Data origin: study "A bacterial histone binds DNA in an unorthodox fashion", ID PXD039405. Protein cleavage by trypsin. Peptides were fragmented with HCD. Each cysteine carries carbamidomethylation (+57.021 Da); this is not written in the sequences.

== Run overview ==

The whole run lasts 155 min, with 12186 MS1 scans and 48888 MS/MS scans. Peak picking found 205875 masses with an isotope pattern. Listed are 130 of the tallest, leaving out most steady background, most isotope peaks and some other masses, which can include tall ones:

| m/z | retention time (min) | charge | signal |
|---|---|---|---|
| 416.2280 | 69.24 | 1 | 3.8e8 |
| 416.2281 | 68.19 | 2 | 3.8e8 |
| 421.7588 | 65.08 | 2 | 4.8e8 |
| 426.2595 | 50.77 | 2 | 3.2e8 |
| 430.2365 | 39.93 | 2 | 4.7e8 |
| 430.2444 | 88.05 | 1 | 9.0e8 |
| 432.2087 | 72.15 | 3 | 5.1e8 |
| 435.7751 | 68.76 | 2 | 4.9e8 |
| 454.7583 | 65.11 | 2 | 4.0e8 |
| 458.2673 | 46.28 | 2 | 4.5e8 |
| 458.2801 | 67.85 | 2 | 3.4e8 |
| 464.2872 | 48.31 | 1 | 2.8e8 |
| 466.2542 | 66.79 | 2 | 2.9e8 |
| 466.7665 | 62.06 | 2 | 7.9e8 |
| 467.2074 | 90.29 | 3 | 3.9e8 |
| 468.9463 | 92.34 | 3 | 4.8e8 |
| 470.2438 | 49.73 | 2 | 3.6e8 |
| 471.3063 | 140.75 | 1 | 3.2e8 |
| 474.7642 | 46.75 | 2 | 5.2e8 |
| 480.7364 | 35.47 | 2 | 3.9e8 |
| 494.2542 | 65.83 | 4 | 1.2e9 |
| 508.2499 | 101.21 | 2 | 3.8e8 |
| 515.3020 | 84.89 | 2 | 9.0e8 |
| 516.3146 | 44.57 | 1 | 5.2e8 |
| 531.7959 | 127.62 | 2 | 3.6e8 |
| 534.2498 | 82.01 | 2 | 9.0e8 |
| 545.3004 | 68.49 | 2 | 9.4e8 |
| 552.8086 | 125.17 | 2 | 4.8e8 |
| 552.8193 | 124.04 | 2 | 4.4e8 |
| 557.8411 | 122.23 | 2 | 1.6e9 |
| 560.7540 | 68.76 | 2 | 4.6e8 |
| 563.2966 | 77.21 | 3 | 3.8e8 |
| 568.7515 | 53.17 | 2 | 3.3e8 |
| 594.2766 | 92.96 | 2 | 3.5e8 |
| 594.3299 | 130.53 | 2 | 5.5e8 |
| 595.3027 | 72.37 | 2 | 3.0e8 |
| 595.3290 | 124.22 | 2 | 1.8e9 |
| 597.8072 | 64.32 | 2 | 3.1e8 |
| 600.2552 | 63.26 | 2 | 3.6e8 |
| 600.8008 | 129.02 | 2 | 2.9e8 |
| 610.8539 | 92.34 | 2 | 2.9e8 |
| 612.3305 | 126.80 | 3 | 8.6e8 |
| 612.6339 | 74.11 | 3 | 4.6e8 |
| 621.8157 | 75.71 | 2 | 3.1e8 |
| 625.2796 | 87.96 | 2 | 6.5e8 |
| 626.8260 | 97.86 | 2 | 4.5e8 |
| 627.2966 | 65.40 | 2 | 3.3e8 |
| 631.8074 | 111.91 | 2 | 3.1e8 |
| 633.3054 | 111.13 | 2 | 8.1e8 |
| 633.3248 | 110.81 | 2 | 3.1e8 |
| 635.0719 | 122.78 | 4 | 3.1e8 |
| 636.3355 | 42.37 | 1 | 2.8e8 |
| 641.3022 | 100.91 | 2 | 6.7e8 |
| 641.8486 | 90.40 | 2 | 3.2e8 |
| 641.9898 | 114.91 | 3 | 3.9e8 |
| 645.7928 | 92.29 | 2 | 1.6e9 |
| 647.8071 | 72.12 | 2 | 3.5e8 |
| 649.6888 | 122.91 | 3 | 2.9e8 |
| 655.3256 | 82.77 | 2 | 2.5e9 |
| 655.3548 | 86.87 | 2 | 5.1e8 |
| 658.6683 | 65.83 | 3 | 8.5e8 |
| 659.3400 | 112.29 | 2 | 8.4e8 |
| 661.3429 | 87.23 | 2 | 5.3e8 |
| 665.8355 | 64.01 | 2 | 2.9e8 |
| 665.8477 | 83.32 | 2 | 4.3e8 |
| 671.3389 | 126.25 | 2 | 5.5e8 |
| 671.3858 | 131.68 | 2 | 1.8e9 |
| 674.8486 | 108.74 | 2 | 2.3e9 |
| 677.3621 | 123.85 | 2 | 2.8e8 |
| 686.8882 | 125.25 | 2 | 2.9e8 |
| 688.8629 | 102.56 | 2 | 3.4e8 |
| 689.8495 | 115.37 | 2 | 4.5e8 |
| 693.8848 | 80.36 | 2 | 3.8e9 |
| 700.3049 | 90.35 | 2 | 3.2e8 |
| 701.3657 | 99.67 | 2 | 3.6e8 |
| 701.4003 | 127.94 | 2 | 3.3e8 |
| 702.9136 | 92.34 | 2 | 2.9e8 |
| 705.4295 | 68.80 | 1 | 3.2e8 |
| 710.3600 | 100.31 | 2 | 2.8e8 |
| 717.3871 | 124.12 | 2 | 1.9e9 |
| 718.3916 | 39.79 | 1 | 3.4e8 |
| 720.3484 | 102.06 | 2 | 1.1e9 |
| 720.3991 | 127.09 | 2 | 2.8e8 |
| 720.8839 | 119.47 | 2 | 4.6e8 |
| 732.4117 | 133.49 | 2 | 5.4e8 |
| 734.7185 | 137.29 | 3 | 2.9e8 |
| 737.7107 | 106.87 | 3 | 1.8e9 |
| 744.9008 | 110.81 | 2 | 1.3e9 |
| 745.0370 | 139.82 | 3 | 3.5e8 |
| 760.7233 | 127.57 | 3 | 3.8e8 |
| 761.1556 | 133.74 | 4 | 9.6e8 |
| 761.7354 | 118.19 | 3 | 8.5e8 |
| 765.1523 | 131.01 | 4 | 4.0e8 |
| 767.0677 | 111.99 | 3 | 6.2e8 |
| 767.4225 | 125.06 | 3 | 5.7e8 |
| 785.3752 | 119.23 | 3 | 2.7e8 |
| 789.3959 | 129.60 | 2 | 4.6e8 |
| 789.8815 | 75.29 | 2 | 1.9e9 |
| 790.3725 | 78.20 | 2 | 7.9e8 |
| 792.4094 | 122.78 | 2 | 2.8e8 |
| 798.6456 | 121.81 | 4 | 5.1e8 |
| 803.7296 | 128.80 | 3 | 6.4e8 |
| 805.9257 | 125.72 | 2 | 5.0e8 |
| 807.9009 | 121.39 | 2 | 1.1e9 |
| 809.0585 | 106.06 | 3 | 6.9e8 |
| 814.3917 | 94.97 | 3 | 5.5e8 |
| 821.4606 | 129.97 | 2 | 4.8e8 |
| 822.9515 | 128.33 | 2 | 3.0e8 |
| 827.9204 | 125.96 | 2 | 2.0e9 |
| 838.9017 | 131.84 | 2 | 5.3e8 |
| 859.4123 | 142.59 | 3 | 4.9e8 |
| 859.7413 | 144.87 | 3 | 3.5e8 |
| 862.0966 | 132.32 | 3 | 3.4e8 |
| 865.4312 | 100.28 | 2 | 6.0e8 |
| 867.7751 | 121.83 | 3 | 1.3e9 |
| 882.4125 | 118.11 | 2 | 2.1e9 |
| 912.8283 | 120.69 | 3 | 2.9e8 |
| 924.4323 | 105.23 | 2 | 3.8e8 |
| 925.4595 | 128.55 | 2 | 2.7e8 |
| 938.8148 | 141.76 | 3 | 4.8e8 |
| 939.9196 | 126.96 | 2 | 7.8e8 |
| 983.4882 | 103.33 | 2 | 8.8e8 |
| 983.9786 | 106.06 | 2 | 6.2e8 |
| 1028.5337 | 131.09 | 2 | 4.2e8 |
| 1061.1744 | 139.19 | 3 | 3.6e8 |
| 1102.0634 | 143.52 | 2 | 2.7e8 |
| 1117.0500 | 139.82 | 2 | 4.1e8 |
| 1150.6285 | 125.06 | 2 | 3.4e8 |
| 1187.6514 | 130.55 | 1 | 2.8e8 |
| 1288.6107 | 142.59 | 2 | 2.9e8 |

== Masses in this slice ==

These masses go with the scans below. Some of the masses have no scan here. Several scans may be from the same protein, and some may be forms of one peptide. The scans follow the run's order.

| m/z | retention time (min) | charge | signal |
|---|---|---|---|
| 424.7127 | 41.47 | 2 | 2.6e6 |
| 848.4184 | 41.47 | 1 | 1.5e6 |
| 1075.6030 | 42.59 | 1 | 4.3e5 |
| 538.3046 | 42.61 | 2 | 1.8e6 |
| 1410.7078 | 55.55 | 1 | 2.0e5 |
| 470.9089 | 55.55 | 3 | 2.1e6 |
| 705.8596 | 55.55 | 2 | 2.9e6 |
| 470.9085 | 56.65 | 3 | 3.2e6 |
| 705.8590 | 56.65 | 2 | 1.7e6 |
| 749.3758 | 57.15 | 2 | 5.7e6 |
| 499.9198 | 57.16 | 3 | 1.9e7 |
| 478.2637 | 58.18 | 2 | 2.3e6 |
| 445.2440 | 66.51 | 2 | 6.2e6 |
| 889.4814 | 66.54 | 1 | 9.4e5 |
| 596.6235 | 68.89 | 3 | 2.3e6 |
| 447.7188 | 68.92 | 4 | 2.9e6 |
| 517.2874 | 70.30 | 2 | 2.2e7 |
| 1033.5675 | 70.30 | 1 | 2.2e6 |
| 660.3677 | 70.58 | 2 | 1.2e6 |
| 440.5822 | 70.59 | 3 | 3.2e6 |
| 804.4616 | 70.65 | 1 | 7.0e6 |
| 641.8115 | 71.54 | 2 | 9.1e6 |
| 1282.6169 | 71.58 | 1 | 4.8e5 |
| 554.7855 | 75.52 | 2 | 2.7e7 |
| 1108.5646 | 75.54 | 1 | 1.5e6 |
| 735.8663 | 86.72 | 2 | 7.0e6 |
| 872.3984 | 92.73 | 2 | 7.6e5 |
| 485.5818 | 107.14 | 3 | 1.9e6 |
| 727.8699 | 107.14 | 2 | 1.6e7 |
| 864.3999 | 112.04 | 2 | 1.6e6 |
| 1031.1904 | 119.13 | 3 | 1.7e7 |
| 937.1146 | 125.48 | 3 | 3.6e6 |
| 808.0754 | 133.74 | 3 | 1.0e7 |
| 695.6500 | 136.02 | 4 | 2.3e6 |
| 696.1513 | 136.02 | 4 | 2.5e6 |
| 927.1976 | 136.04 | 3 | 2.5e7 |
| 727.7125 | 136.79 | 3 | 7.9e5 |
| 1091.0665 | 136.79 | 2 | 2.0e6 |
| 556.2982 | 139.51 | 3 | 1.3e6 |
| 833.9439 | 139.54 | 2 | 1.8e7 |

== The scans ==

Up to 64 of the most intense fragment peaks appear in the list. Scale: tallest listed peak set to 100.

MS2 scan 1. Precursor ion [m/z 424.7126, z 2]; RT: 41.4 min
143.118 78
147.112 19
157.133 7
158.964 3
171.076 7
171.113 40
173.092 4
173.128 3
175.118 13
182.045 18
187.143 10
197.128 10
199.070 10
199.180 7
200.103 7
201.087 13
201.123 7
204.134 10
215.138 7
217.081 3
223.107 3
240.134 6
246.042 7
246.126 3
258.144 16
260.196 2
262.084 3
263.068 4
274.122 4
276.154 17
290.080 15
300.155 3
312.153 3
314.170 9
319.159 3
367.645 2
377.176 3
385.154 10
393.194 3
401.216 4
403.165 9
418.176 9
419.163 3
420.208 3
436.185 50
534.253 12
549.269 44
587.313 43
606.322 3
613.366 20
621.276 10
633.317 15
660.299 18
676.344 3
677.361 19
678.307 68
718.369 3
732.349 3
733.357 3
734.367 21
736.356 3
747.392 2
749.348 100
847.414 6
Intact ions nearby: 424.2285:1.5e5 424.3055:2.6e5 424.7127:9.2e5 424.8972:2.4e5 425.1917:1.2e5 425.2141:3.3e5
Fragment ions: y1 147.112; y2 276.154; y3 436.185; y4 549.269; y5 678.307; y6 749.348; b2 171.113; b3 300.155; y2-H2O 258.144; y3-H2O 418.176; y5-H2O 660.299; a2 143.118; internal AE-CO 173.092; internal AE 201.087; internal LC-CO 246.126; internal CE-CO 262.084; internal LC 274.122; internal CE 290.080; internal AEL 314.170; internal ELC-H2O 385.154; internal ELC 403.165
Assignment: VAELCEK (0.99)
Protein: Glutamate-1-semialdehyde 2,1-aminomutase (hemL, Q6MHT9)

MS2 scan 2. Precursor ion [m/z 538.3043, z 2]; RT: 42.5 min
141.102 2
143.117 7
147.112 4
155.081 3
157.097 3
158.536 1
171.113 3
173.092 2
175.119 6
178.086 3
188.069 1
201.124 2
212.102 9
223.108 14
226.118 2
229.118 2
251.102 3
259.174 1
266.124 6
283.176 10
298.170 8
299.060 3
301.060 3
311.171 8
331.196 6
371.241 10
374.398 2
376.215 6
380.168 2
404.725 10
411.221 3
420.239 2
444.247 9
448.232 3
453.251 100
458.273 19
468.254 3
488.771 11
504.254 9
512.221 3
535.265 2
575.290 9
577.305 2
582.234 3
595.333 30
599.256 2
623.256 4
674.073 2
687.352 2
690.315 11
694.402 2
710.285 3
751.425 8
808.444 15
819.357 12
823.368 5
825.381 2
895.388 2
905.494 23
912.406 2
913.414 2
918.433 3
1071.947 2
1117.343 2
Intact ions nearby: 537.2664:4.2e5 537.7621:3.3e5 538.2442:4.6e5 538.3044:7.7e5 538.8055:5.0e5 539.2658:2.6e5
Fragment ions: y1 175.119; y3 371.241; y4 458.273; y5 595.333; y5++ 298.170; y6 694.402; y7 751.425; y7++ 376.215; y8 808.444; y8++ 404.725; y9 905.494; y9++ 453.251; y10++ 488.771; b2 171.113; y9-H2O++ 444.247; b8-H2O 687.352; a2 143.117; internal PG 155.081; internal PGG 212.102; internal APG 226.118; internal PGGV 311.171; internal PGGVH 448.232; internal PGGVHS 535.265
Assignment: VAPGGVHSPVR (0.99)
Protein: Glutamate-1-semialdehyde 2,1-aminomutase (hemL, Q6MHT9)
Probably mixed in: GVVEDAGGTGGR (2+, m/z 537.76): b2 157.097; y6 504.254; y7 575.290; y8 690.315; y9 819.357; y10 918.433

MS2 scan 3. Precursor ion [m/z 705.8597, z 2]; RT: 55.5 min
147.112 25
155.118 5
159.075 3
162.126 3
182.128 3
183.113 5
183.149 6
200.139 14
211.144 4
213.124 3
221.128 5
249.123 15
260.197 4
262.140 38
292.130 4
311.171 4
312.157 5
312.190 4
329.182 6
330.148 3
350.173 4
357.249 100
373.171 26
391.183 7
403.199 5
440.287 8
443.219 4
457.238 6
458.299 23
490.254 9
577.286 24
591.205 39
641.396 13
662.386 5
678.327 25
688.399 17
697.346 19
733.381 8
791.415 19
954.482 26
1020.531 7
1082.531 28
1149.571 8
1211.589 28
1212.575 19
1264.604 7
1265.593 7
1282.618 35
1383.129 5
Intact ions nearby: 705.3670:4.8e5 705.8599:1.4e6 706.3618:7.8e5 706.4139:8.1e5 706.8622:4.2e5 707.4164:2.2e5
Fragment ions: y1 147.112; y2 262.140; y3 391.183; y4 490.254; y5 577.286; y6 678.327; y7 791.415; y8 954.482; y10 1082.531; y11 1211.589; y12 1282.618; b2 200.139; b3 329.182; b5 457.238; b7 733.381; b10 1020.531; b11 1149.571; b12 1264.604; y3-H2O 373.171; y12-NH3 1265.593; b2-H2O 182.128; b2-NH3 183.113; b3-H2O 311.171; b3-NH3 312.157; precursor-NH3++ 697.346; internal GAY 292.130
Assignment: KAEGAYLTSVEDK (0.99)
Protein: Glutamate-1-semialdehyde 2,1-aminomutase (hemL, Q6MHT9)

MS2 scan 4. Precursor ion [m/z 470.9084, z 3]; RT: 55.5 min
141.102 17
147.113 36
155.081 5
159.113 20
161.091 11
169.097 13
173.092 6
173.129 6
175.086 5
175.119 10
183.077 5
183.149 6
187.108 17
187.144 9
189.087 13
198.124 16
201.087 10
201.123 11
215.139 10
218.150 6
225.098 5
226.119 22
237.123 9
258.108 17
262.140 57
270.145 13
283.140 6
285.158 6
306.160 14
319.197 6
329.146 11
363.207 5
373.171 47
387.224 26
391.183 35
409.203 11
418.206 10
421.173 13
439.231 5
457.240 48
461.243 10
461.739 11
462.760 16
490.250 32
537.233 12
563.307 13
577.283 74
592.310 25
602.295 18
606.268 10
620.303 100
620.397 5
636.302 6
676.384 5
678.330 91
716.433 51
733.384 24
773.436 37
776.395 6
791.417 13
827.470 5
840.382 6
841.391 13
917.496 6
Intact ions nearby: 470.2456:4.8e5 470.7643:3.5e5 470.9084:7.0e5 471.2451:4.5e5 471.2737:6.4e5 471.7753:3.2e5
Same neutral mass as scan 3, in a different charge state and at about the same time. Recurring here: that scan's b7, y1, y2, y3, y4, y5, y6 and y7.
Fragment ions: y1 147.113; y2 262.140; y3 391.183; y4 490.250; y5 577.283; y6 678.330; y7 791.417; b5 457.240; b6 620.303; b7 733.384; y3-H2O 373.171; b5-H2O 439.231; b6-H2O 602.295; b8-NH3++ 409.203; a6 592.310; internal SV-CO 159.113; internal TS-CO 161.091; internal SV-H2O 169.097; internal AE-CO 173.092; internal AE-H2O 183.077; internal SV 187.108; internal LT-CO 187.144; internal TS 189.087; internal AE 201.087; internal LT 215.139; internal AEG 258.108; internal AEGA 329.146; internal EGAY 421.173
Assignment: KAEGAYLTSVEDK (0.99)
Protein: Glutamate-1-semialdehyde 2,1-aminomutase (hemL, Q6MHT9)

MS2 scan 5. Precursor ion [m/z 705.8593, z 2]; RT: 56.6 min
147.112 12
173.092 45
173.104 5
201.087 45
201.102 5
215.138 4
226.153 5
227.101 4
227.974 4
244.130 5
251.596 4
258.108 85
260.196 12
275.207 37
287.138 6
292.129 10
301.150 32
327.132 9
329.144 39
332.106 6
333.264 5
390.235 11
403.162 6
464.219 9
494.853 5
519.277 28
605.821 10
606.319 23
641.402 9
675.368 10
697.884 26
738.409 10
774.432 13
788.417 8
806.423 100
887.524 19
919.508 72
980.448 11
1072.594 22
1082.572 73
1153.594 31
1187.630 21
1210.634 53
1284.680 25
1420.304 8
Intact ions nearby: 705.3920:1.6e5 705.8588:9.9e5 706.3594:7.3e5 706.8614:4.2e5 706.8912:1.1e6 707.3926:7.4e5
Fragment ions: y1 147.112; y2 275.207; y3 390.235; y4 519.277; y7 806.423; y8 919.508; y9 1082.572; y11 1210.634; y11++ 605.821; b2 201.087; b3 258.108; b4 329.144; y7-H2O 788.417; a2 173.092; a4 301.150; internal LT 215.138; internal DK 244.130; internal GAY 292.129
Assignment: AEGAYLTSVEDKK (0.99)
Protein: Glutamate-1-semialdehyde 2,1-aminomutase (hemL, Q6MHT9)

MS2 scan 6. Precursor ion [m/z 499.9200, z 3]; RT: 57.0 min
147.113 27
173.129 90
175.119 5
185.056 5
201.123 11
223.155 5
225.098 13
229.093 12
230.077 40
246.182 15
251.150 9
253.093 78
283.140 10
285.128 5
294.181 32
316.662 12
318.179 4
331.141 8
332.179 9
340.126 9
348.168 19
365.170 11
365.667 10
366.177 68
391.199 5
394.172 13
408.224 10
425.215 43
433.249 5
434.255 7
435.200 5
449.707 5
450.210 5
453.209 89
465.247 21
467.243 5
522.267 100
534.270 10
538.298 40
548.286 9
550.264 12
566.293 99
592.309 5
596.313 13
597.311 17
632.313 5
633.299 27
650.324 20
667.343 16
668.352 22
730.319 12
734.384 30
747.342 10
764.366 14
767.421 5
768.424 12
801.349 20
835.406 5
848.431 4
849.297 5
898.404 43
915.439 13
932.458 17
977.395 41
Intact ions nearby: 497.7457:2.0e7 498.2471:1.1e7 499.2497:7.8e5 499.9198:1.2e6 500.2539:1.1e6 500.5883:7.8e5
Fragment ions: y1 147.113; y2 294.181; y3 408.224; y4 465.247; y5 522.267; y6 650.324; y7 764.366; y8 835.406; y9 932.458; b2 201.123; b4 453.209; b5 566.293; b6++ 332.179; b7 734.384; b8 848.431; y3-NH3 391.199; y6-NH3 633.299; y7-NH3 747.342; y9-NH3 915.439; b4-H2O 435.200; b5-H2O 548.286; a2 173.129; a4 425.215; a5 538.298; internal HI-CO 223.155; internal DH-CO 225.098; internal GGN 229.093; internal HI 251.150; internal DH 253.093; internal PAN 283.140; internal IDH 366.177
Assignment: SIDHIPANQGGNFK (0.99)
Protein: Glutamate-1-semialdehyde 2,1-aminomutase (hemL, Q6MHT9)

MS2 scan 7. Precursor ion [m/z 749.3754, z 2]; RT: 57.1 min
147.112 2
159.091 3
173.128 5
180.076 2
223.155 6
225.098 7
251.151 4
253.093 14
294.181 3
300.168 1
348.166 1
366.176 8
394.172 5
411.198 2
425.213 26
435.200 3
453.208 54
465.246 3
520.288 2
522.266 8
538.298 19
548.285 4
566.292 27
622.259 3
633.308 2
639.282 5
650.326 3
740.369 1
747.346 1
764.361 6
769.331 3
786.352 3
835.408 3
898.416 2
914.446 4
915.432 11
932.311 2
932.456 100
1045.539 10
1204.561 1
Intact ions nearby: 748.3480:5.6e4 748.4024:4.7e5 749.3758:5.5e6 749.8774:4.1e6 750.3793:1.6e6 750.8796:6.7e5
Same neutral mass as scan 6, at another charge and at about the same time. The peaks in common include that scan's y1, y2, y4, y5, y6, y7, y8 and y9.
Fragment ions: y1 147.112; y2 294.181; y4 465.246; y5 522.266; y6 650.326; y7 764.361; y8 835.408; y9 932.456; y10 1045.539; b4 453.208; b5 566.292; b12 1204.561; y7-NH3 747.346; y9-NH3 915.432; b4-H2O 435.200; b5-H2O 548.285; a2 173.128; a4 425.213; a5 538.298; precursor-H2O++ 740.369; internal HI-CO 223.155; internal DH-CO 225.098; internal HI 251.151; internal DH 253.093; internal IDH 366.176; internal PANQ 411.198
Assignment: SIDHIPANQGGNFK (0.99)
Protein: Glutamate-1-semialdehyde 2,1-aminomutase (hemL, Q6MHT9)

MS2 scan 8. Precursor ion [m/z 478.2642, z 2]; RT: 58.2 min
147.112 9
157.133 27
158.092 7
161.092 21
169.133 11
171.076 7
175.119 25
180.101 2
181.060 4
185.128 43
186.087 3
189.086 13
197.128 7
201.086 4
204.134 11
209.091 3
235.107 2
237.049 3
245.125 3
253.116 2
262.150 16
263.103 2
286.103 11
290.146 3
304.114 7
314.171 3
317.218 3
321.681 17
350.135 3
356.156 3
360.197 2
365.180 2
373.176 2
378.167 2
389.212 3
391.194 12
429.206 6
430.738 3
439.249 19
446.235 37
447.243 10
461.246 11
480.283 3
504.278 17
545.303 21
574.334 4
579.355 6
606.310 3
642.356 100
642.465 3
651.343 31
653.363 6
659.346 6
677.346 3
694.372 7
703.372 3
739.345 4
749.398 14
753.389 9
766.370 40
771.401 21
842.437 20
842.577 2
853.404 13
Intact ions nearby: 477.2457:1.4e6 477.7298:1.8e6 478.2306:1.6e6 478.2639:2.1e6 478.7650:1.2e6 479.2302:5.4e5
Fragment ions: y1 175.119; y2 290.146; y3 389.212; y4 446.235; y5 545.303; y6 642.356; y6++ 321.681; y7 771.401; y8 842.437; b2 185.128; b3 314.171; y1-NH3 158.092; y4-NH3 429.206; y7-H2O 753.389; a2 157.133; internal PV-CO 169.133; internal PV 197.128; internal AE 201.086
Assignment: LAEPVGVDR (0.99)
Protein: MOSC domain-containing protein (Bd2347, Q6MKP1)

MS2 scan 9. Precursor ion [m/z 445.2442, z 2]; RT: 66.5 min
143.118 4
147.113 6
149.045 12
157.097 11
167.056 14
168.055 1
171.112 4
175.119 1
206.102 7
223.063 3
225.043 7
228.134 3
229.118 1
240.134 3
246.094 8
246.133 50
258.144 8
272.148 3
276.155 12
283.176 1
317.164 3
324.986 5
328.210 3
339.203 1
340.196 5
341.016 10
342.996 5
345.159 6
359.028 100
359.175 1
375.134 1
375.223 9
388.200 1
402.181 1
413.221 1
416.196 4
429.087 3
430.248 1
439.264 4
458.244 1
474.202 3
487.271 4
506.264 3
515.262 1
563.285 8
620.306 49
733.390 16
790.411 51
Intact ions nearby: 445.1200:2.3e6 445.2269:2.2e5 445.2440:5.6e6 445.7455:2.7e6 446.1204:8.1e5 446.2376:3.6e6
Fragment ions: y1 147.113; y2 276.155; y3 375.223; y4 506.264; y5 563.285; y6 620.306; y7 733.390; y8 790.411; b2 157.097; b6 515.262; y2-H2O 258.144; a6 487.271; internal GLG 228.134; internal GGMV 345.159; internal LGGM 359.175
Assignment: VGLGGMVEK (0.99)
Protein: Glutamate-1-semialdehyde 2,1-aminomutase (hemL, Q6MHT9)

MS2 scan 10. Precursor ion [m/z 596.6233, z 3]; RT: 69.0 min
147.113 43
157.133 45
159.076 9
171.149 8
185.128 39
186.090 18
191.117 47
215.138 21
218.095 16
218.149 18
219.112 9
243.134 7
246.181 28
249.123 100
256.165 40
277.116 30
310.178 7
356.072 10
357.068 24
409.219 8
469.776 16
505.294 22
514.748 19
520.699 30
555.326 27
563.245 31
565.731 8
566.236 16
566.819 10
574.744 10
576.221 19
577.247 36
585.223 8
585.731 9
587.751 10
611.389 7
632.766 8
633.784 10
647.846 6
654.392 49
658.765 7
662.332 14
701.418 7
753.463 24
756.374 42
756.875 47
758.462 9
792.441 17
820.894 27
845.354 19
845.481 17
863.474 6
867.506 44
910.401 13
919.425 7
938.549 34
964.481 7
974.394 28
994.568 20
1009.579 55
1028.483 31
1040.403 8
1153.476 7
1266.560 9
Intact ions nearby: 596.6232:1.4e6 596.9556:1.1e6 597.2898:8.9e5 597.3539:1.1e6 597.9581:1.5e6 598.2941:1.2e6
Fragment ions: y1 147.113; y2 246.181; y6 701.418; y9 994.568; y11++ 647.846; y13++ 756.374; y14++ 820.894; b2 277.116; b11++ 658.765; a2 249.123; y13++ isotope 756.875
Assignment: FEGCYHGHVDNLLVK (0.99)
Protein: Glutamate-1-semialdehyde 2,1-aminomutase (hemL, Q6MHT9)
Probably mixed in: ALAANVVSHLAK (2+, m/z 597.35): b2 185.128; y2 218.149; b3 256.165; y5 555.326; y6 654.392; y7 753.463; b9 863.474; y8 867.506; y10 1009.579

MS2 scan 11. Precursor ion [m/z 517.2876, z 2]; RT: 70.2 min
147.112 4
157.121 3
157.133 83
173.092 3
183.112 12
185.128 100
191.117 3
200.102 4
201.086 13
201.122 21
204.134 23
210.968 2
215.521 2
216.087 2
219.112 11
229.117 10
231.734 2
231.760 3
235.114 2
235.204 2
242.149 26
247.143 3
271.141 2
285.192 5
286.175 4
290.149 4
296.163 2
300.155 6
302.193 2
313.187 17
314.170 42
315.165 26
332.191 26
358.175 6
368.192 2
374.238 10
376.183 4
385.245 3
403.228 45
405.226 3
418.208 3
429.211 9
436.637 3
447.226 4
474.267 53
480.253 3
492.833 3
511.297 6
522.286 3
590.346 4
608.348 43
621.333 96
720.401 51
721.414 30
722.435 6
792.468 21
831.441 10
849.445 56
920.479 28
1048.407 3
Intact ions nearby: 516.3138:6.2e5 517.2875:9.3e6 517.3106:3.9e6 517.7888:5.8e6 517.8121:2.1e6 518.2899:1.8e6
Fragment ions: y1 147.112; y2 204.134; y3 332.191; y4 403.228; y5 474.267; y6 621.333; y7 720.401; y8 849.445; y9 920.479; b2 185.128; b3 314.170; y3-NH3 315.165; y8-H2O 831.441; b3-H2O 296.163; a2 157.133; a3 286.175; internal AE-CO 173.092; internal FA-CO 191.117; internal AQ 200.102; internal AE 201.086; internal EV-CO 201.122; internal FA 219.112; internal EV 229.117; internal VF 247.143; internal AAQ 271.141; internal FAA 290.149; internal AEV 300.155; internal EVF-H2O 358.175; internal EVF 376.183; internal FAAQ 418.208; internal AEVF 447.226
Assignment: LAEVFAAQGK (0.99)
Protein: Glutamate-1-semialdehyde 2,1-aminomutase (hemL, Q6MHT9)
Probably mixed in: GAIALPHGLGK (2+, m/z 517.31): b3 242.149; b4 313.187; y4 374.238; y5 511.297; y6 608.348; y8 792.468

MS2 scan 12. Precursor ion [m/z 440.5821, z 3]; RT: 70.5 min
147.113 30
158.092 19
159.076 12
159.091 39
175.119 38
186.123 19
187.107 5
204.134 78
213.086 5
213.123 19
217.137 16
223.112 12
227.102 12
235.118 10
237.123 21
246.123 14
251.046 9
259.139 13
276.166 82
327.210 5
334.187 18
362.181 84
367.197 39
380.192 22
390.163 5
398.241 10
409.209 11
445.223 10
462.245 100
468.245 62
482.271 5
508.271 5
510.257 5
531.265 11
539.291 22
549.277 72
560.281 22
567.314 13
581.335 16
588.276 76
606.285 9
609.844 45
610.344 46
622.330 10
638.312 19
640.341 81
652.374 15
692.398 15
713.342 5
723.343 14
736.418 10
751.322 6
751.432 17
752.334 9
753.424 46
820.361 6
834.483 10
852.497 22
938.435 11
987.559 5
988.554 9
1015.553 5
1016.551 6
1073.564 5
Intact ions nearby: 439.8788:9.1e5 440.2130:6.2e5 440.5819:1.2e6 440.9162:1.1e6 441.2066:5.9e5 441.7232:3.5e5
Fragment ions: y1 147.113; y2 204.134; y3 367.197; y4 468.245; y5 567.314; y10++ 581.335; y11++ 609.844; b2 159.076; b6 640.341; b7 753.424; b8 852.497; y2-H2O 186.123; y2-NH3 187.107; b6-H2O 622.330; b8-H2O 834.483; internal IRPD 482.271; y11++ isotope 610.344
Assignment: TGIRPDLVTYGK (0.99)
Protein: Glutamate-1-semialdehyde 2,1-aminomutase (hemL, Q6MHT9)
Probably mixed in: ELHPEYSWTR (3+, m/z 439.88): y1 175.119; y2 276.166; b3 380.192; y3 462.245; y4 549.277; b5 606.285; y7 938.435

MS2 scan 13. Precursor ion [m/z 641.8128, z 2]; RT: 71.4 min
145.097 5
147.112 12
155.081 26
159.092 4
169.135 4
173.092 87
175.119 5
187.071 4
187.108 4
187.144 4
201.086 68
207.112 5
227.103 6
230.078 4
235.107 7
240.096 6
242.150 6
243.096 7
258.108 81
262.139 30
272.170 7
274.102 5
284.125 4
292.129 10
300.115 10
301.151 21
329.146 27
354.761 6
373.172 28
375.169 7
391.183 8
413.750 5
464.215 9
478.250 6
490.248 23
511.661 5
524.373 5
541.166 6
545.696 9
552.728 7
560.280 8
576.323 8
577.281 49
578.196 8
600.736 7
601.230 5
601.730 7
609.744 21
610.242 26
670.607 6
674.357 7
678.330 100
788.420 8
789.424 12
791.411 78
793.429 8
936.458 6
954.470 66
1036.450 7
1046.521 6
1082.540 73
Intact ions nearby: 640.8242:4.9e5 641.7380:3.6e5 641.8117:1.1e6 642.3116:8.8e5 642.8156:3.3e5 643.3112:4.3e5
Against scan 4, the neutral mass is about 128.09 Da lighter. Shared peaks include scan 4's y1, y2, y3, y4, y5, y6 and y7. Moved by the same mass: scan 4's b5 to 329.146 (b4 here).
Fragment ions: y1 147.112; y2 262.139; y3 391.183; y4 490.248; y5 577.281; y6 678.330; y7 791.411; y8 954.470; y10 1082.540; b2 201.086; b3 258.108; b4 329.146; y3-H2O 373.172; y8-H2O 936.458; b3-H2O 240.096; a2 173.092; a4 301.151; internal EG 187.071; internal SV 187.108; internal AY-CO 207.112; internal AY 235.107; internal GAY 292.129
Assignment: AEGAYLTSVEDK (0.99)
Protein: Glutamate-1-semialdehyde 2,1-aminomutase (hemL, Q6MHT9)

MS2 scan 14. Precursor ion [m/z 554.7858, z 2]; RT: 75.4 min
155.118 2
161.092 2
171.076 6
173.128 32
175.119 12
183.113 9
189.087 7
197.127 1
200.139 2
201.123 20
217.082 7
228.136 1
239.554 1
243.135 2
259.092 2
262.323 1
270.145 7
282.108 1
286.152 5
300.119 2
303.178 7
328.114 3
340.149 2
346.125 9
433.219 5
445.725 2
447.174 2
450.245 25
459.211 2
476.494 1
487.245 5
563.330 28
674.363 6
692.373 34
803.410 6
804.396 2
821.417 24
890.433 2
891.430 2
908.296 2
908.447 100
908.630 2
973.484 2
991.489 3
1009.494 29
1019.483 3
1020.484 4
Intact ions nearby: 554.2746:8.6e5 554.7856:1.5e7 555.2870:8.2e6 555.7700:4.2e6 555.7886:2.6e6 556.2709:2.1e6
Fragment ions: y1 175.119; y2 303.178; y3 450.245; y4 563.330; y5 692.373; y6 821.417; y7 908.447; y8 1009.494; b2 201.123; y2-NH3 286.152; y3-NH3 433.219; y5-H2O 674.363; y6-H2O 803.410; y6-NH3 804.396; y7-H2O 890.433; y7-H2O++ 445.725; y8-H2O 991.489; b2-H2O 183.113; b3-H2O 270.145; a2 173.128; internal TS-CO 161.092; internal TS-H2O 171.076; internal TS 189.087; internal SE 217.082; internal EL 243.135; internal EE 259.092; internal SEE-H2O 328.114; internal SEE 346.125; internal TSEE 447.174; internal SEEL 459.211; y7-H2O isotope 891.430
Assignment: VTSEELFQR (0.99)
Protein: Glutamate-1-semialdehyde 2,1-aminomutase (hemL, Q6MHT9)

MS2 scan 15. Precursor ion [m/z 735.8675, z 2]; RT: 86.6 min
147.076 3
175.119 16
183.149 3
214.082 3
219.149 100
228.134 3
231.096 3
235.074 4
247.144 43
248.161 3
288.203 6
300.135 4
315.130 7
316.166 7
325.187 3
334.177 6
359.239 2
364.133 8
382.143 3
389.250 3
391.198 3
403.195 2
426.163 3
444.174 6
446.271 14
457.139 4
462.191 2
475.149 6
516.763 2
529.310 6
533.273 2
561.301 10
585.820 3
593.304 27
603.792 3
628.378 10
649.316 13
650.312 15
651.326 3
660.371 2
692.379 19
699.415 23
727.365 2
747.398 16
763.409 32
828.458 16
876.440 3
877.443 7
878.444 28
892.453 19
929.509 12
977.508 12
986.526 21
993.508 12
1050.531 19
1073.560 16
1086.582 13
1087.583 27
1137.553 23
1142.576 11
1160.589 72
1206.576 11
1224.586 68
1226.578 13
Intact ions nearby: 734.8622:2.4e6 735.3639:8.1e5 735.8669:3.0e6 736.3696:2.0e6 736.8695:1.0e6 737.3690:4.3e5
Fragment ions: y1 175.119; y2 288.203; y3 359.239; y4 446.271; y5 593.304; y6 692.379; y7 763.409; y8 892.453; y9 993.508; y10 1050.531; y11 1137.553; y12 1224.586; b2 247.144; b3 334.177; y5-CH4SO 529.310; y6-CH4SO 628.378; y7-CH4SO 699.415; y8-CH4SO 828.458; y9-CH4SO 929.509; y10-CH4SO 986.526; y10-H2O++ 516.763; y11-CH4SO 1073.560; y12-CH4SO 1160.589; y12-H2O 1206.576; y12-H2O++ 603.792; b3-H2O 316.166; b4-H2O 403.195; a2 219.149; internal TE 231.096; internal M(ox)S 235.074
Assignment: FVSSGTEAVM(ox)SALR (0.99)
Protein: Glutamate-1-semialdehyde 2,1-aminomutase (hemL, Q6MHT9)
Probably mixed in: FSM(ox)PLNIGAASDTK (2+, m/z 734.36): y2 248.161; b3 382.143; y7 649.316; y9 876.440; y11 1086.582

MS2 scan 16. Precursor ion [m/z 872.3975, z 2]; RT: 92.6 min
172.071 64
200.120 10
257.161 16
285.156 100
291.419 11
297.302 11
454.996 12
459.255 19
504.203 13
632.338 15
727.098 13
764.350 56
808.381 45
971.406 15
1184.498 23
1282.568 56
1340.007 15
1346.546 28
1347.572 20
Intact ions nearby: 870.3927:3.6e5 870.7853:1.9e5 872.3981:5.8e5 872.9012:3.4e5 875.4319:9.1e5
Fragment ions: y6 764.350; y11 1346.546; b2 172.071; b3 285.156; a3 257.161
Assignment: GNIIYSGQM(ox)PFEEDK (0.90)
Protein: MOSC domain-containing protein (Bd2347, Q6MKP1)

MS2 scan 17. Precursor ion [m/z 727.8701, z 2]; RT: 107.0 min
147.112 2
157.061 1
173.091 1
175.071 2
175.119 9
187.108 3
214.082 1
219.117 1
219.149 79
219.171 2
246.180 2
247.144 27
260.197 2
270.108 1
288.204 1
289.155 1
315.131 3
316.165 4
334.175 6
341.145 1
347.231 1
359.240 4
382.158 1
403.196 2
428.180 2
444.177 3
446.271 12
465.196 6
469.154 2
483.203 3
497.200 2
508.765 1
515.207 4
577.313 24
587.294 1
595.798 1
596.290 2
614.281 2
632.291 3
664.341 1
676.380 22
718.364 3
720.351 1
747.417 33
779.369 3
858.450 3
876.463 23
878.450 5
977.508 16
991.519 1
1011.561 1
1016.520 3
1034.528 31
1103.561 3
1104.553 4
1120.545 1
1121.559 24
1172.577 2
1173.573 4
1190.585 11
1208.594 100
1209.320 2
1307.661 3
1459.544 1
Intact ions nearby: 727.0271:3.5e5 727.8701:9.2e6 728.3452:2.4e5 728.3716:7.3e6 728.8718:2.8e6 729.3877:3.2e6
Against scan 15, this peptide measures about 15.99 Da lighter. The peaks in common include that scan's b2, b3, y1, y2, y3 and y4. Shifted by that mass: scan 15's y5 to 577.313, y6 to 676.380, y7 to 747.417, y8 to 876.463, y9 to 977.508.
Fragment ions: y1 175.119; y2 288.204; y3 359.240; y4 446.271; y5 577.313; y6 676.380; y7 747.417; y8 876.463; y9 977.508; y10 1034.528; y11 1121.559; y12 1208.594; y13 1307.661; b2 247.144; b3 334.175; y8-H2O 858.450; y10-H2O 1016.520; y10-H2O++ 508.765; y11-H2O 1103.561; y12-H2O 1190.585; y12-H2O++ 595.798; y12-NH3++ 596.290; b3-H2O 316.165; b4-H2O 403.196; a2 219.149; internal SS-H2O 157.061; internal SS 175.071; internal VS 187.108
Assignment: FVSSGTEAVMSALR (0.99)
Protein: Glutamate-1-semialdehyde 2,1-aminomutase (hemL, Q6MHT9)

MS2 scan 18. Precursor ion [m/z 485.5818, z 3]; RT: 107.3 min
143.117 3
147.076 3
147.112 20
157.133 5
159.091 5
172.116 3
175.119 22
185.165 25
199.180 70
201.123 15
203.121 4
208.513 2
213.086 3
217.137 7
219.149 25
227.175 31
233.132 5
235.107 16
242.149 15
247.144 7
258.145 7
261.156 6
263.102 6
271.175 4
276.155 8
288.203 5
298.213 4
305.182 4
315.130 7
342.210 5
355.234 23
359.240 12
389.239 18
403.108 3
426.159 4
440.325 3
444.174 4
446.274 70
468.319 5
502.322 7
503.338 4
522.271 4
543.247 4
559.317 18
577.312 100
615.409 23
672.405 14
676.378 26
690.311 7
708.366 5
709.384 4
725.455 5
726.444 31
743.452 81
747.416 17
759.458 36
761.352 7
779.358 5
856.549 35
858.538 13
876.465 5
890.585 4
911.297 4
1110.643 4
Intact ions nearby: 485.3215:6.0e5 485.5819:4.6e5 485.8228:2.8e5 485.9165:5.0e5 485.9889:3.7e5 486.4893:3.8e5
The same neutral mass as scan 17, at another charge and at about the same time. Recurring here: that scan's y1, y2, y3, y4, y5, y6, y7 and y8.
Fragment ions: y1 175.119; y2 288.203; y3 359.240; y4 446.274; y5 577.312; y6 676.378; y7 747.416; y8 876.465; b2 247.144; b8 779.358; y2-NH3 271.175; b7-H2O 690.311; b8-H2O 761.352; a2 219.149
Assignment: FVSSGTEAVMSALR (0.99)
Protein: Glutamate-1-semialdehyde 2,1-aminomutase (hemL, Q6MHT9)
Probably mixed in: ILQLLIEK (2+, m/z 485.32): y1 147.112; b2 227.175; y2 276.155; b3 355.234; y3 389.239; b4 468.319; y4 502.322; y5 615.409; y7 856.549

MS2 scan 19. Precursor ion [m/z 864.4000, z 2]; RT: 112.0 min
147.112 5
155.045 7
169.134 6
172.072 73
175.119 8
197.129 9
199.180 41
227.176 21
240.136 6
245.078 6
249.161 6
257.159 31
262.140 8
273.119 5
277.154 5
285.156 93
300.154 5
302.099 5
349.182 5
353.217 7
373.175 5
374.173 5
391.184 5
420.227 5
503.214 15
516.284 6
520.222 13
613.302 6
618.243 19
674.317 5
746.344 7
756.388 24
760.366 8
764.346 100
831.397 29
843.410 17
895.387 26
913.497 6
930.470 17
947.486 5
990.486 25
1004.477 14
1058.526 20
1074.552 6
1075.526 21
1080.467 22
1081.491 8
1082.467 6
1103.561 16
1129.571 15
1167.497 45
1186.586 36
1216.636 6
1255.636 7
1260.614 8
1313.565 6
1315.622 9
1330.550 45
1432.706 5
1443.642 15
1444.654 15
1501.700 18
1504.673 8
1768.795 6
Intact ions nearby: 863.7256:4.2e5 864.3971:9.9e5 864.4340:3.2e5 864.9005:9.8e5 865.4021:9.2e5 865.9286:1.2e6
Relative to scan 16, the neutral mass is about 16.00 Da lighter. Recurring here: that scan's b2, b3 and y6. Moved by the same mass: scan 16's y11 to 1330.550.
Fragment ions: y1 147.112; y2 262.140; y3 391.184; y4 520.222; y6 764.346; y7 895.387; y9 1080.467; y10 1167.497; y11 1330.550; y12 1443.642; b2 172.072; b3 285.156; y3-H2O 373.175; b2-NH3 155.045; a3 257.159; internal II-CO 199.180; internal II 227.176; internal ED 245.078; internal IY-CO 249.161; internal SGQ 273.119; internal IY 277.154; internal PFE 374.173; internal PFEE 503.214; internal PFEED 618.243; y12 isotope 1444.654
Assignment: GNIIYSGQMPFEEDK (0.99)
Protein: MOSC domain-containing protein (Bd2347, Q6MKP1)

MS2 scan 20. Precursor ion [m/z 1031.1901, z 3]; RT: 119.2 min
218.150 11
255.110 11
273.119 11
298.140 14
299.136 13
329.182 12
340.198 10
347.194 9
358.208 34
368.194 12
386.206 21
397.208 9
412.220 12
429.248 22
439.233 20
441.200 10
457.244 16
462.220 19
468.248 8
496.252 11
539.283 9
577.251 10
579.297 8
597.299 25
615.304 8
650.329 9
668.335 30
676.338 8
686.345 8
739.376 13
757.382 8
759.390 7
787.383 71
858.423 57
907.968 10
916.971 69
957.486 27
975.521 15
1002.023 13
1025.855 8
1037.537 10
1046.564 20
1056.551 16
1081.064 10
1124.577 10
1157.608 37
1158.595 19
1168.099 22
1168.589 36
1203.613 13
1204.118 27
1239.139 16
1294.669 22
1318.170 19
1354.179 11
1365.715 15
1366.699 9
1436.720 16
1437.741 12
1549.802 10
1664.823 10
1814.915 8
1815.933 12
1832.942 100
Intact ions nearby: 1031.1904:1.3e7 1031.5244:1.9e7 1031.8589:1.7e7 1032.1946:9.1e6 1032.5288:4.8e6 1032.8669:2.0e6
Fragment ions: y2 218.150; y3 347.194; y4 462.220; y5 577.251; y7 787.383; y8 858.423; y9 957.486; y10 1056.551; y11 1157.608; y11++ 579.297; y12 1294.669; y13 1365.715; y14 1436.720; y16 1664.823; y18 1832.942; y18++ 916.971; y20++ 1002.023; y21++ 1037.537; y22++ 1081.064; y23++ 1124.577; y24++ 1168.099; y25++ 1203.613; y26++ 1239.139; y28++ 1318.170; b4 273.119; b5 386.206; b6 457.244; b8 615.304; b9 686.345; b10 757.382; y3-H2O 329.182; y15-H2O++ 759.390; y18-H2O 1814.915; y18-NH3 1815.933; y18-H2O++ 907.968; b4-H2O 255.110; b5-H2O 368.194; b6-H2O 439.233; b7-H2O 496.252; b8-H2O 597.299; b9-H2O 668.335; b10-H2O 739.376; a5 358.208; a6 429.248; internal PAE 298.140; internal PAEV 397.208; internal PLDD 441.200; internal PAEVA 468.248; internal PAEVAA 539.283; y25++ isotope 1204.118
Assignment: AGSGLAGTAASSSAGIPAEVAAHTVVAPLDDEAK (0.99)
Protein: Glutamate-1-semialdehyde 2,1-aminomutase (hemL, Q6MHT9)

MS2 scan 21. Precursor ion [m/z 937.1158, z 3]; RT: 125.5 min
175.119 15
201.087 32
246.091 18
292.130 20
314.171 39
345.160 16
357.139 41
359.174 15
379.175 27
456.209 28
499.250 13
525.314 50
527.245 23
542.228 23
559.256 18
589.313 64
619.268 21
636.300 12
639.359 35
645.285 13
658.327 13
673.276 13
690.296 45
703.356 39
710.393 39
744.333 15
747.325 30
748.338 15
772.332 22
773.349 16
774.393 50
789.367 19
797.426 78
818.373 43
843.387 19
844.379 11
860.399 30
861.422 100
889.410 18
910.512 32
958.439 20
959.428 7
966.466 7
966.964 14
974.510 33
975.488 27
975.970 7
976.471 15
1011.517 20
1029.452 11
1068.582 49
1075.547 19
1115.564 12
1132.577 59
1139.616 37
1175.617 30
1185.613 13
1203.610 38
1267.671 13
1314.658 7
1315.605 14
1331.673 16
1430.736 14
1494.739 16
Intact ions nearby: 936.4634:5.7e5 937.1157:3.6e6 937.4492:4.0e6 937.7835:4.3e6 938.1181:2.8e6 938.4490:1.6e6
Fragment ions: y1 175.119; y3 379.175; y5 589.313; y6 703.356; y7 774.393; y8 861.422; y9 974.510; y10 1075.547; y11 1132.577; y12 1203.610; y13 1331.673; y14 1494.739; b2 201.087; b3 314.171; b5 559.256; b6 690.296; b7 789.367; b8 860.399; b13 1315.605; y5-CH4SO 525.314; y6-CH4SO 639.359; y7-CH4SO 710.393; y8-CH4SO 797.426; y9-CH4SO 910.512; y11-CH4SO 1068.582; y11-NH3 1115.564; y12-CH4SO 1139.616; y12-H2O 1185.613; y13-CH4SO 1267.671; y13-NH3 1314.658; y14-CH4SO 1430.736; y19-H2O++ 966.466; y19-NH3++ 966.964; b5-NH3 542.228; b6-NH3 673.276; b7-NH3 772.332; internal MN 246.091; internal YQ 292.130; internal NMV 345.160; internal PSGD 357.139; internal LMN 359.174; internal PSGDV 456.209; internal PSGDVY 619.268
Assignment: AELMNMVAPSGDVYQAGTLSANPIGM(ox)R (0.99)
Protein: Glutamate-1-semialdehyde 2,1-aminomutase (hemL, Q6MHT9)

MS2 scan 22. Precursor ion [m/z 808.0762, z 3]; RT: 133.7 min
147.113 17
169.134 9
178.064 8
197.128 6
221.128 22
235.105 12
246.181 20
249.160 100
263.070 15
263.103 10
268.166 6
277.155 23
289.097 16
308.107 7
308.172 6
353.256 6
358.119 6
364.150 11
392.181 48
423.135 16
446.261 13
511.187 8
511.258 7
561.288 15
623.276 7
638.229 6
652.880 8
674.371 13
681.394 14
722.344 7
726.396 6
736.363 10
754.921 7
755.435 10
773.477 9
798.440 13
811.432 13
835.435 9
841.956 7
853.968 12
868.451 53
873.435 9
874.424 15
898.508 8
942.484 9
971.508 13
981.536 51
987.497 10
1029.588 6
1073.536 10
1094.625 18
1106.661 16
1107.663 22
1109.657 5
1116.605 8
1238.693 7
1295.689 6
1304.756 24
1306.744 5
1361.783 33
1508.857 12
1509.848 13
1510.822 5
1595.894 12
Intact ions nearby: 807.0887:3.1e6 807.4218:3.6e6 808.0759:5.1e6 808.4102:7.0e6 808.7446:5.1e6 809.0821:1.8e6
Fragment ions: y1 147.113; y2 246.181; y4 446.261; y5 561.288; y6 674.371; y7 811.432; y8 868.451; y9 981.536; y10 1094.625; y12 1304.756; y12++ 652.880; y13 1361.783; y13++ 681.394; y14 1508.857; y14++ 754.921; y15 1595.894; y15++ 798.440; y17++ 942.484; y19++ 1073.536; b2 277.155; b3 392.181; y16-NH3++ 853.968; a2 249.160; internal DF 263.103; internal GPL 268.166; internal CQ 289.097; internal FC 308.107; internal LGH 308.172; internal DFC 423.135; y14 isotope 1509.848
Assignment: YIDFCQSFGPLILGHLDAEVK (0.99)
Protein: Glutamate-1-semialdehyde 2,1-aminomutase (hemL, Q6MHT9)

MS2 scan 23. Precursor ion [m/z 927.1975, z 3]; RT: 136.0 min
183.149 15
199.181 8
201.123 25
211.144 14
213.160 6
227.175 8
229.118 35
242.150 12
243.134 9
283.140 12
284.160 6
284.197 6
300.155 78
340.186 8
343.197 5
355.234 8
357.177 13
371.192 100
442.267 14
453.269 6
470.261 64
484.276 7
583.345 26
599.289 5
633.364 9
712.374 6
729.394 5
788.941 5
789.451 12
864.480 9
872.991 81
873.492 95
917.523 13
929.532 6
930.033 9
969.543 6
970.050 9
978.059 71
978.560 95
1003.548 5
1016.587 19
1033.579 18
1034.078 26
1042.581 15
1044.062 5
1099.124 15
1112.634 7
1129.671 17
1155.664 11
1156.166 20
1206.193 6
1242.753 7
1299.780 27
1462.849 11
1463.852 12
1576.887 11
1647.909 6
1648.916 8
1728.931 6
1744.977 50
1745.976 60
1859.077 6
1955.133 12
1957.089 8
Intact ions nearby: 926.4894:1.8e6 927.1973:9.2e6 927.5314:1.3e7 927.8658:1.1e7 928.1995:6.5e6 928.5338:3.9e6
Fragment ions: y5 633.364; y7 917.523; y8 1016.587; y9 1129.671; y10 1242.753; y11 1299.780; y12 1462.849; y13 1576.887; y13++ 788.941; y14 1647.909; y15 1744.977; y15++ 872.991; y16++ 929.532; y17++ 978.059; y18++ 1042.581; y19++ 1099.124; y20++ 1155.664; b2 229.118; b3 300.155; b4 371.192; b5 470.261; b6 583.345; y15-NH3++ 864.480; y17-NH3++ 969.543; y18-H2O++ 1033.579; b17-H2O 1745.976; a2 201.123; a4 343.197; a5 442.267; internal PL-CO 183.149; internal II-CO 199.181; internal PL 211.144; internal VI 213.160; internal II 227.175; internal AAV 242.150; internal IE 243.134; internal PAN 283.140; internal AVI 284.197; internal IEP 340.186; internal IAAV 355.234; internal IIEP 453.269; y15++ isotope 873.492; y16++ isotope 930.033; y17-NH3++ isotope 970.050; y17++ isotope 978.560; y18-H2O++ isotope 1034.078; y20++ isotope 1156.166; y12 isotope 1463.852; y14 isotope 1648.916
Assignment: DIAAVIIEPLPANYGLLVQRPEFLK (0.99)
Protein: Glutamate-1-semialdehyde 2,1-aminomutase (hemL, Q6MHT9)

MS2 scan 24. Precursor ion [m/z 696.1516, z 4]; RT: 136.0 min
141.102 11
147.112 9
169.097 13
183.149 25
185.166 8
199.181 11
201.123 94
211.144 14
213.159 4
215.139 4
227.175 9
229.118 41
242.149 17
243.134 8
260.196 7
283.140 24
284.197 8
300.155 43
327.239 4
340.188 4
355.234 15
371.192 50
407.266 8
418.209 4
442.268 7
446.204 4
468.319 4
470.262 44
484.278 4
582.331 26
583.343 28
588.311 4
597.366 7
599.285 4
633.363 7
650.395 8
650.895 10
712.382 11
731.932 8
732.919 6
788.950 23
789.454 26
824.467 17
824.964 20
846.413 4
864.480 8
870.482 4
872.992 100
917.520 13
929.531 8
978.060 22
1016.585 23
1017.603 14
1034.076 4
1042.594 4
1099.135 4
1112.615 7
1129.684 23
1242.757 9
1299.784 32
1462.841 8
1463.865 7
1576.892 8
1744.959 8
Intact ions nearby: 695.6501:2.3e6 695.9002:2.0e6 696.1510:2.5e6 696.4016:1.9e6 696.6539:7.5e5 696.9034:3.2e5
Fragment ions: y1 147.112; y2 260.196; y3 407.266; y5 633.363; y6 789.454; y7 917.520; y8 1016.585; y9 1129.684; y10 1242.757; y11 1299.784; y11++ 650.395; y12 1462.841; y12++ 731.932; y13 1576.892; y13++ 788.950; y14++ 824.467; y15 1744.959; y15++ 872.992; y15+++ 582.331; y16++ 929.531; y17++ 978.060; y18++ 1042.594; y19++ 1099.135; b2 229.118; b3 300.155; b4 371.192; b5 470.262; b6 583.343; y15-NH3++ 864.480; y18-NH3++ 1034.076; b10-H2O 1017.603; a2 201.123; a5 442.268; internal PA-CO 141.102; internal PA 169.097; internal PL-CO 183.149; internal VI-CO 185.166; internal II-CO 199.181; internal PL 211.144; internal VI 213.159; internal IE-CO 215.139; internal II 227.175; internal AAV 242.149; internal IE 243.134; internal PAN 283.140; internal AVI 284.197; internal IEP 340.188; internal IAAV 355.234; internal PANY 446.204; y11++ isotope 650.895; y14++ isotope 824.964
Assignment: DIAAVIIEPLPANYGLLVQRPEFLK as its M+2 isotope (0.99)
Protein: Glutamate-1-semialdehyde 2,1-aminomutase (hemL, Q6MHT9)

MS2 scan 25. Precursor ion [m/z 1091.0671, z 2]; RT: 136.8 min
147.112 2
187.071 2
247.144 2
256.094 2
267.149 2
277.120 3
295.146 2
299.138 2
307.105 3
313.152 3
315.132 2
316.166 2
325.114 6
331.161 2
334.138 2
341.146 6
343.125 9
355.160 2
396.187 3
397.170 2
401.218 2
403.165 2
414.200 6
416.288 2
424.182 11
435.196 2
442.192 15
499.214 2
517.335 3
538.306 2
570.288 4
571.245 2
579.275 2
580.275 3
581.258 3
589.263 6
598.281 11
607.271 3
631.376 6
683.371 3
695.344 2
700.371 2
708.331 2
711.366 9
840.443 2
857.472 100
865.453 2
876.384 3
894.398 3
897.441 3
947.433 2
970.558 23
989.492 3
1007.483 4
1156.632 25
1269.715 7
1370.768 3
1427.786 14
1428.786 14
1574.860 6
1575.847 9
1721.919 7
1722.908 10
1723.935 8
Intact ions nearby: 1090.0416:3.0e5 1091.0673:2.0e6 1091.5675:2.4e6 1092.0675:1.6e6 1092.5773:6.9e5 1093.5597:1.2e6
Fragment ions: y1 147.112; y4 416.288; y5 517.335; y6 631.376; y8 857.472; y9 970.558; y10 1156.632; y11 1269.715; y12 1370.768; y13 1427.786; y14 1574.860; y15 1721.919; b2 187.071; b6 607.271; y8-NH3 840.443; b3-H2O 256.094; b4-H2O 343.125; b5-H2O 442.192; b6-H2O 589.263; b9-H2O 894.398; b10-H2O 1007.483; a6 579.275; internal VF 247.144; internal FF-CO 267.149; internal FF 295.146; internal GSSV 331.161; internal PEN 341.146; internal TLW 401.218; internal PENTG 499.214; internal PENTGV 598.281; y13 isotope 1428.786; y15 isotope 1722.908
Assignment: EGSSVFFGTLWIPENTGVIK (0.99)
Protein: MOSC domain-containing protein (Bd2347, Q6MKP1)

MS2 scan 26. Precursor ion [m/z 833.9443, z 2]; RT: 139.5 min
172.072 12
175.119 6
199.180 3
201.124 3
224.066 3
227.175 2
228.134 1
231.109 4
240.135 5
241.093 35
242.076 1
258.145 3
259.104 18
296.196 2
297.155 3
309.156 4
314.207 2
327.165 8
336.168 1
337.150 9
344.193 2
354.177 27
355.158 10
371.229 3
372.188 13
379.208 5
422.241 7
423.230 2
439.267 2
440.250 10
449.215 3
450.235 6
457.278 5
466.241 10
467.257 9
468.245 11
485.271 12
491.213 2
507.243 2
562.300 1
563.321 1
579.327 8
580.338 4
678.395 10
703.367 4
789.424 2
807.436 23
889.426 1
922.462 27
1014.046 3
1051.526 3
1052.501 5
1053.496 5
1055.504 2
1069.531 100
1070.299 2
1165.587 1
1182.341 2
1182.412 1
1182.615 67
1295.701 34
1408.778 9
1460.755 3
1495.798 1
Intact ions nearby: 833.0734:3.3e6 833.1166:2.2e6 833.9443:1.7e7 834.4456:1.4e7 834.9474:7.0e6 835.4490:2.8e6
Fragment ions: y1 175.119; y3 379.208; y4 466.241; y5 579.327; y6 678.395; y7 807.436; y8 922.462; y9 1069.531; y10 1182.615; y11 1295.701; y12 1408.778; b2 172.072; b3 259.104; b4 372.188; b5 485.271; y4-NH3 449.215; y5-NH3 562.300; y7-H2O 789.424; y9-H2O 1051.526; y9-NH3 1052.501; y10-NH3 1165.587; b3-H2O 241.093; b3-NH3 242.076; b4-H2O 354.177; b4-NH3 355.158; b5-H2O 467.257; b5-NH3 468.245; a3 231.109; a4 344.193; a5 457.278; internal LL-CO 199.180; internal SL 201.124; internal LL 227.175; internal GSL-H2O 240.135; internal GSL 258.145; internal SLL-H2O 296.196; internal SLL 314.207; internal GSLL 371.229; internal FDEV 491.213; y9-NH3 isotope 1053.496
Assignment: NGSLLIFDEVISGFR (0.99)
Protein: Glutamate-1-semialdehyde 2,1-aminomutase (hemL, Q6MHT9)

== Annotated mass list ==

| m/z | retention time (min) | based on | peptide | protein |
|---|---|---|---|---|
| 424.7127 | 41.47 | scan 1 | VAELCEK | hemL |
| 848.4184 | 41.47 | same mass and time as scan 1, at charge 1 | VAELCEK | hemL |
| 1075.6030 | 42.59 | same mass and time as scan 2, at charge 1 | VAPGGVHSPVR | hemL |
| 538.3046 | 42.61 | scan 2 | VAPGGVHSPVR | hemL |
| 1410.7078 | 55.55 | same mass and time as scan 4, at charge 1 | KAEGAYLTSVEDK | hemL |
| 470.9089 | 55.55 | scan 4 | KAEGAYLTSVEDK | hemL |
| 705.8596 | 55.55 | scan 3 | KAEGAYLTSVEDK | hemL |
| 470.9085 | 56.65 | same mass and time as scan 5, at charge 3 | AEGAYLTSVEDKK | hemL |
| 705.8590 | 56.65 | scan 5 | AEGAYLTSVEDKK | hemL |
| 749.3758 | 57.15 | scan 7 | SIDHIPANQGGNFK | hemL |
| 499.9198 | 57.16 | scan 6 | SIDHIPANQGGNFK | hemL |
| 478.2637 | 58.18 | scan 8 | LAEPVGVDR | MOSC domain-containing protein (Q6MKP1) |
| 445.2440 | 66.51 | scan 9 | VGLGGMVEK | hemL |
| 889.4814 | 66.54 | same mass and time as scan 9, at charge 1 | VGLGGMVEK | hemL |
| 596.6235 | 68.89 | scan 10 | FEGCYHGHVDNLLVK | hemL |
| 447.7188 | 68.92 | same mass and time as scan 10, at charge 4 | FEGCYHGHVDNLLVK | hemL |
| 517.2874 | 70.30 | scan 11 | LAEVFAAQGK | hemL |
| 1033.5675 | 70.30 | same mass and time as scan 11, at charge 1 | LAEVFAAQGK | hemL |
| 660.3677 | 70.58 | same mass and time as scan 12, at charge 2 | TGIRPDLVTYGK | hemL |
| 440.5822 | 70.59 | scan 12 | TGIRPDLVTYGK | hemL |
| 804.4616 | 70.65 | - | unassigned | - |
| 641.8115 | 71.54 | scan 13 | AEGAYLTSVEDK | hemL |
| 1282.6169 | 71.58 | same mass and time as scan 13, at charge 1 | AEGAYLTSVEDK | hemL |
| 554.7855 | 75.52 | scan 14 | VTSEELFQR | hemL |
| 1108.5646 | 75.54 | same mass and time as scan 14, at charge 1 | VTSEELFQR | hemL |
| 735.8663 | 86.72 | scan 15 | FVSSGTEAVM(ox)SALR | hemL |
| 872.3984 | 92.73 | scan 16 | GNIIYSGQM(ox)PFEEDK | MOSC domain-containing protein (Q6MKP1) |
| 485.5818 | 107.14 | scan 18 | FVSSGTEAVMSALR | hemL |
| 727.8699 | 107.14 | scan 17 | FVSSGTEAVMSALR | hemL |
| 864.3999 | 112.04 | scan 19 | GNIIYSGQMPFEEDK | MOSC domain-containing protein (Q6MKP1) |
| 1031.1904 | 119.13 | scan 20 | AGSGLAGTAASSSAGIPAEVAAHTVVAPLDDEAK | hemL |
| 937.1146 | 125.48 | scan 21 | AELMNMVAPSGDVYQAGTLSANPIGM(ox)R | hemL |
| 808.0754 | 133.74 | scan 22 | YIDFCQSFGPLILGHLDAEVK | hemL |
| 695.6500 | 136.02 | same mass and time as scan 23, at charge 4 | DIAAVIIEPLPANYGLLVQRPEFLK | hemL |
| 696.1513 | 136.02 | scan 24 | DIAAVIIEPLPANYGLLVQRPEFLK as its M+2 isotope | hemL |
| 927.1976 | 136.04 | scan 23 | DIAAVIIEPLPANYGLLVQRPEFLK | hemL |
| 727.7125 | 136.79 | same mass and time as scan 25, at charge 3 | EGSSVFFGTLWIPENTGVIK | MOSC domain-containing protein (Q6MKP1) |
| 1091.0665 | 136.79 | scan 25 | EGSSVFFGTLWIPENTGVIK | MOSC domain-containing protein (Q6MKP1) |
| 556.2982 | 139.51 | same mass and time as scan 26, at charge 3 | NGSLLIFDEVISGFR | hemL |
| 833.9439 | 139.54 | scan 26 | NGSLLIFDEVISGFR | hemL |

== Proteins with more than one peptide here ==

- Scans 1, 2, 3, 4, 5, 6, 7, 9, 10, 11, 12, 13, 14, 15, 17, 18, 20, 21, 22, 23, 24 and 26: 17 peptides of Glutamate-1-semialdehyde 2,1-aminomutase (hemL, Q6MHT9). These scans cover residues 4-12, 16-26, 40-74, 113-126, 140-223, 225-267, 282-308 and 369-382 of its 426 residues.
- Scans 8, 16, 19 and 25: 3 peptides of MOSC domain-containing protein (Bd2347, Q6MKP1). These scans cover residues 134-142, 145-159 and 206-225 of its 234 residues.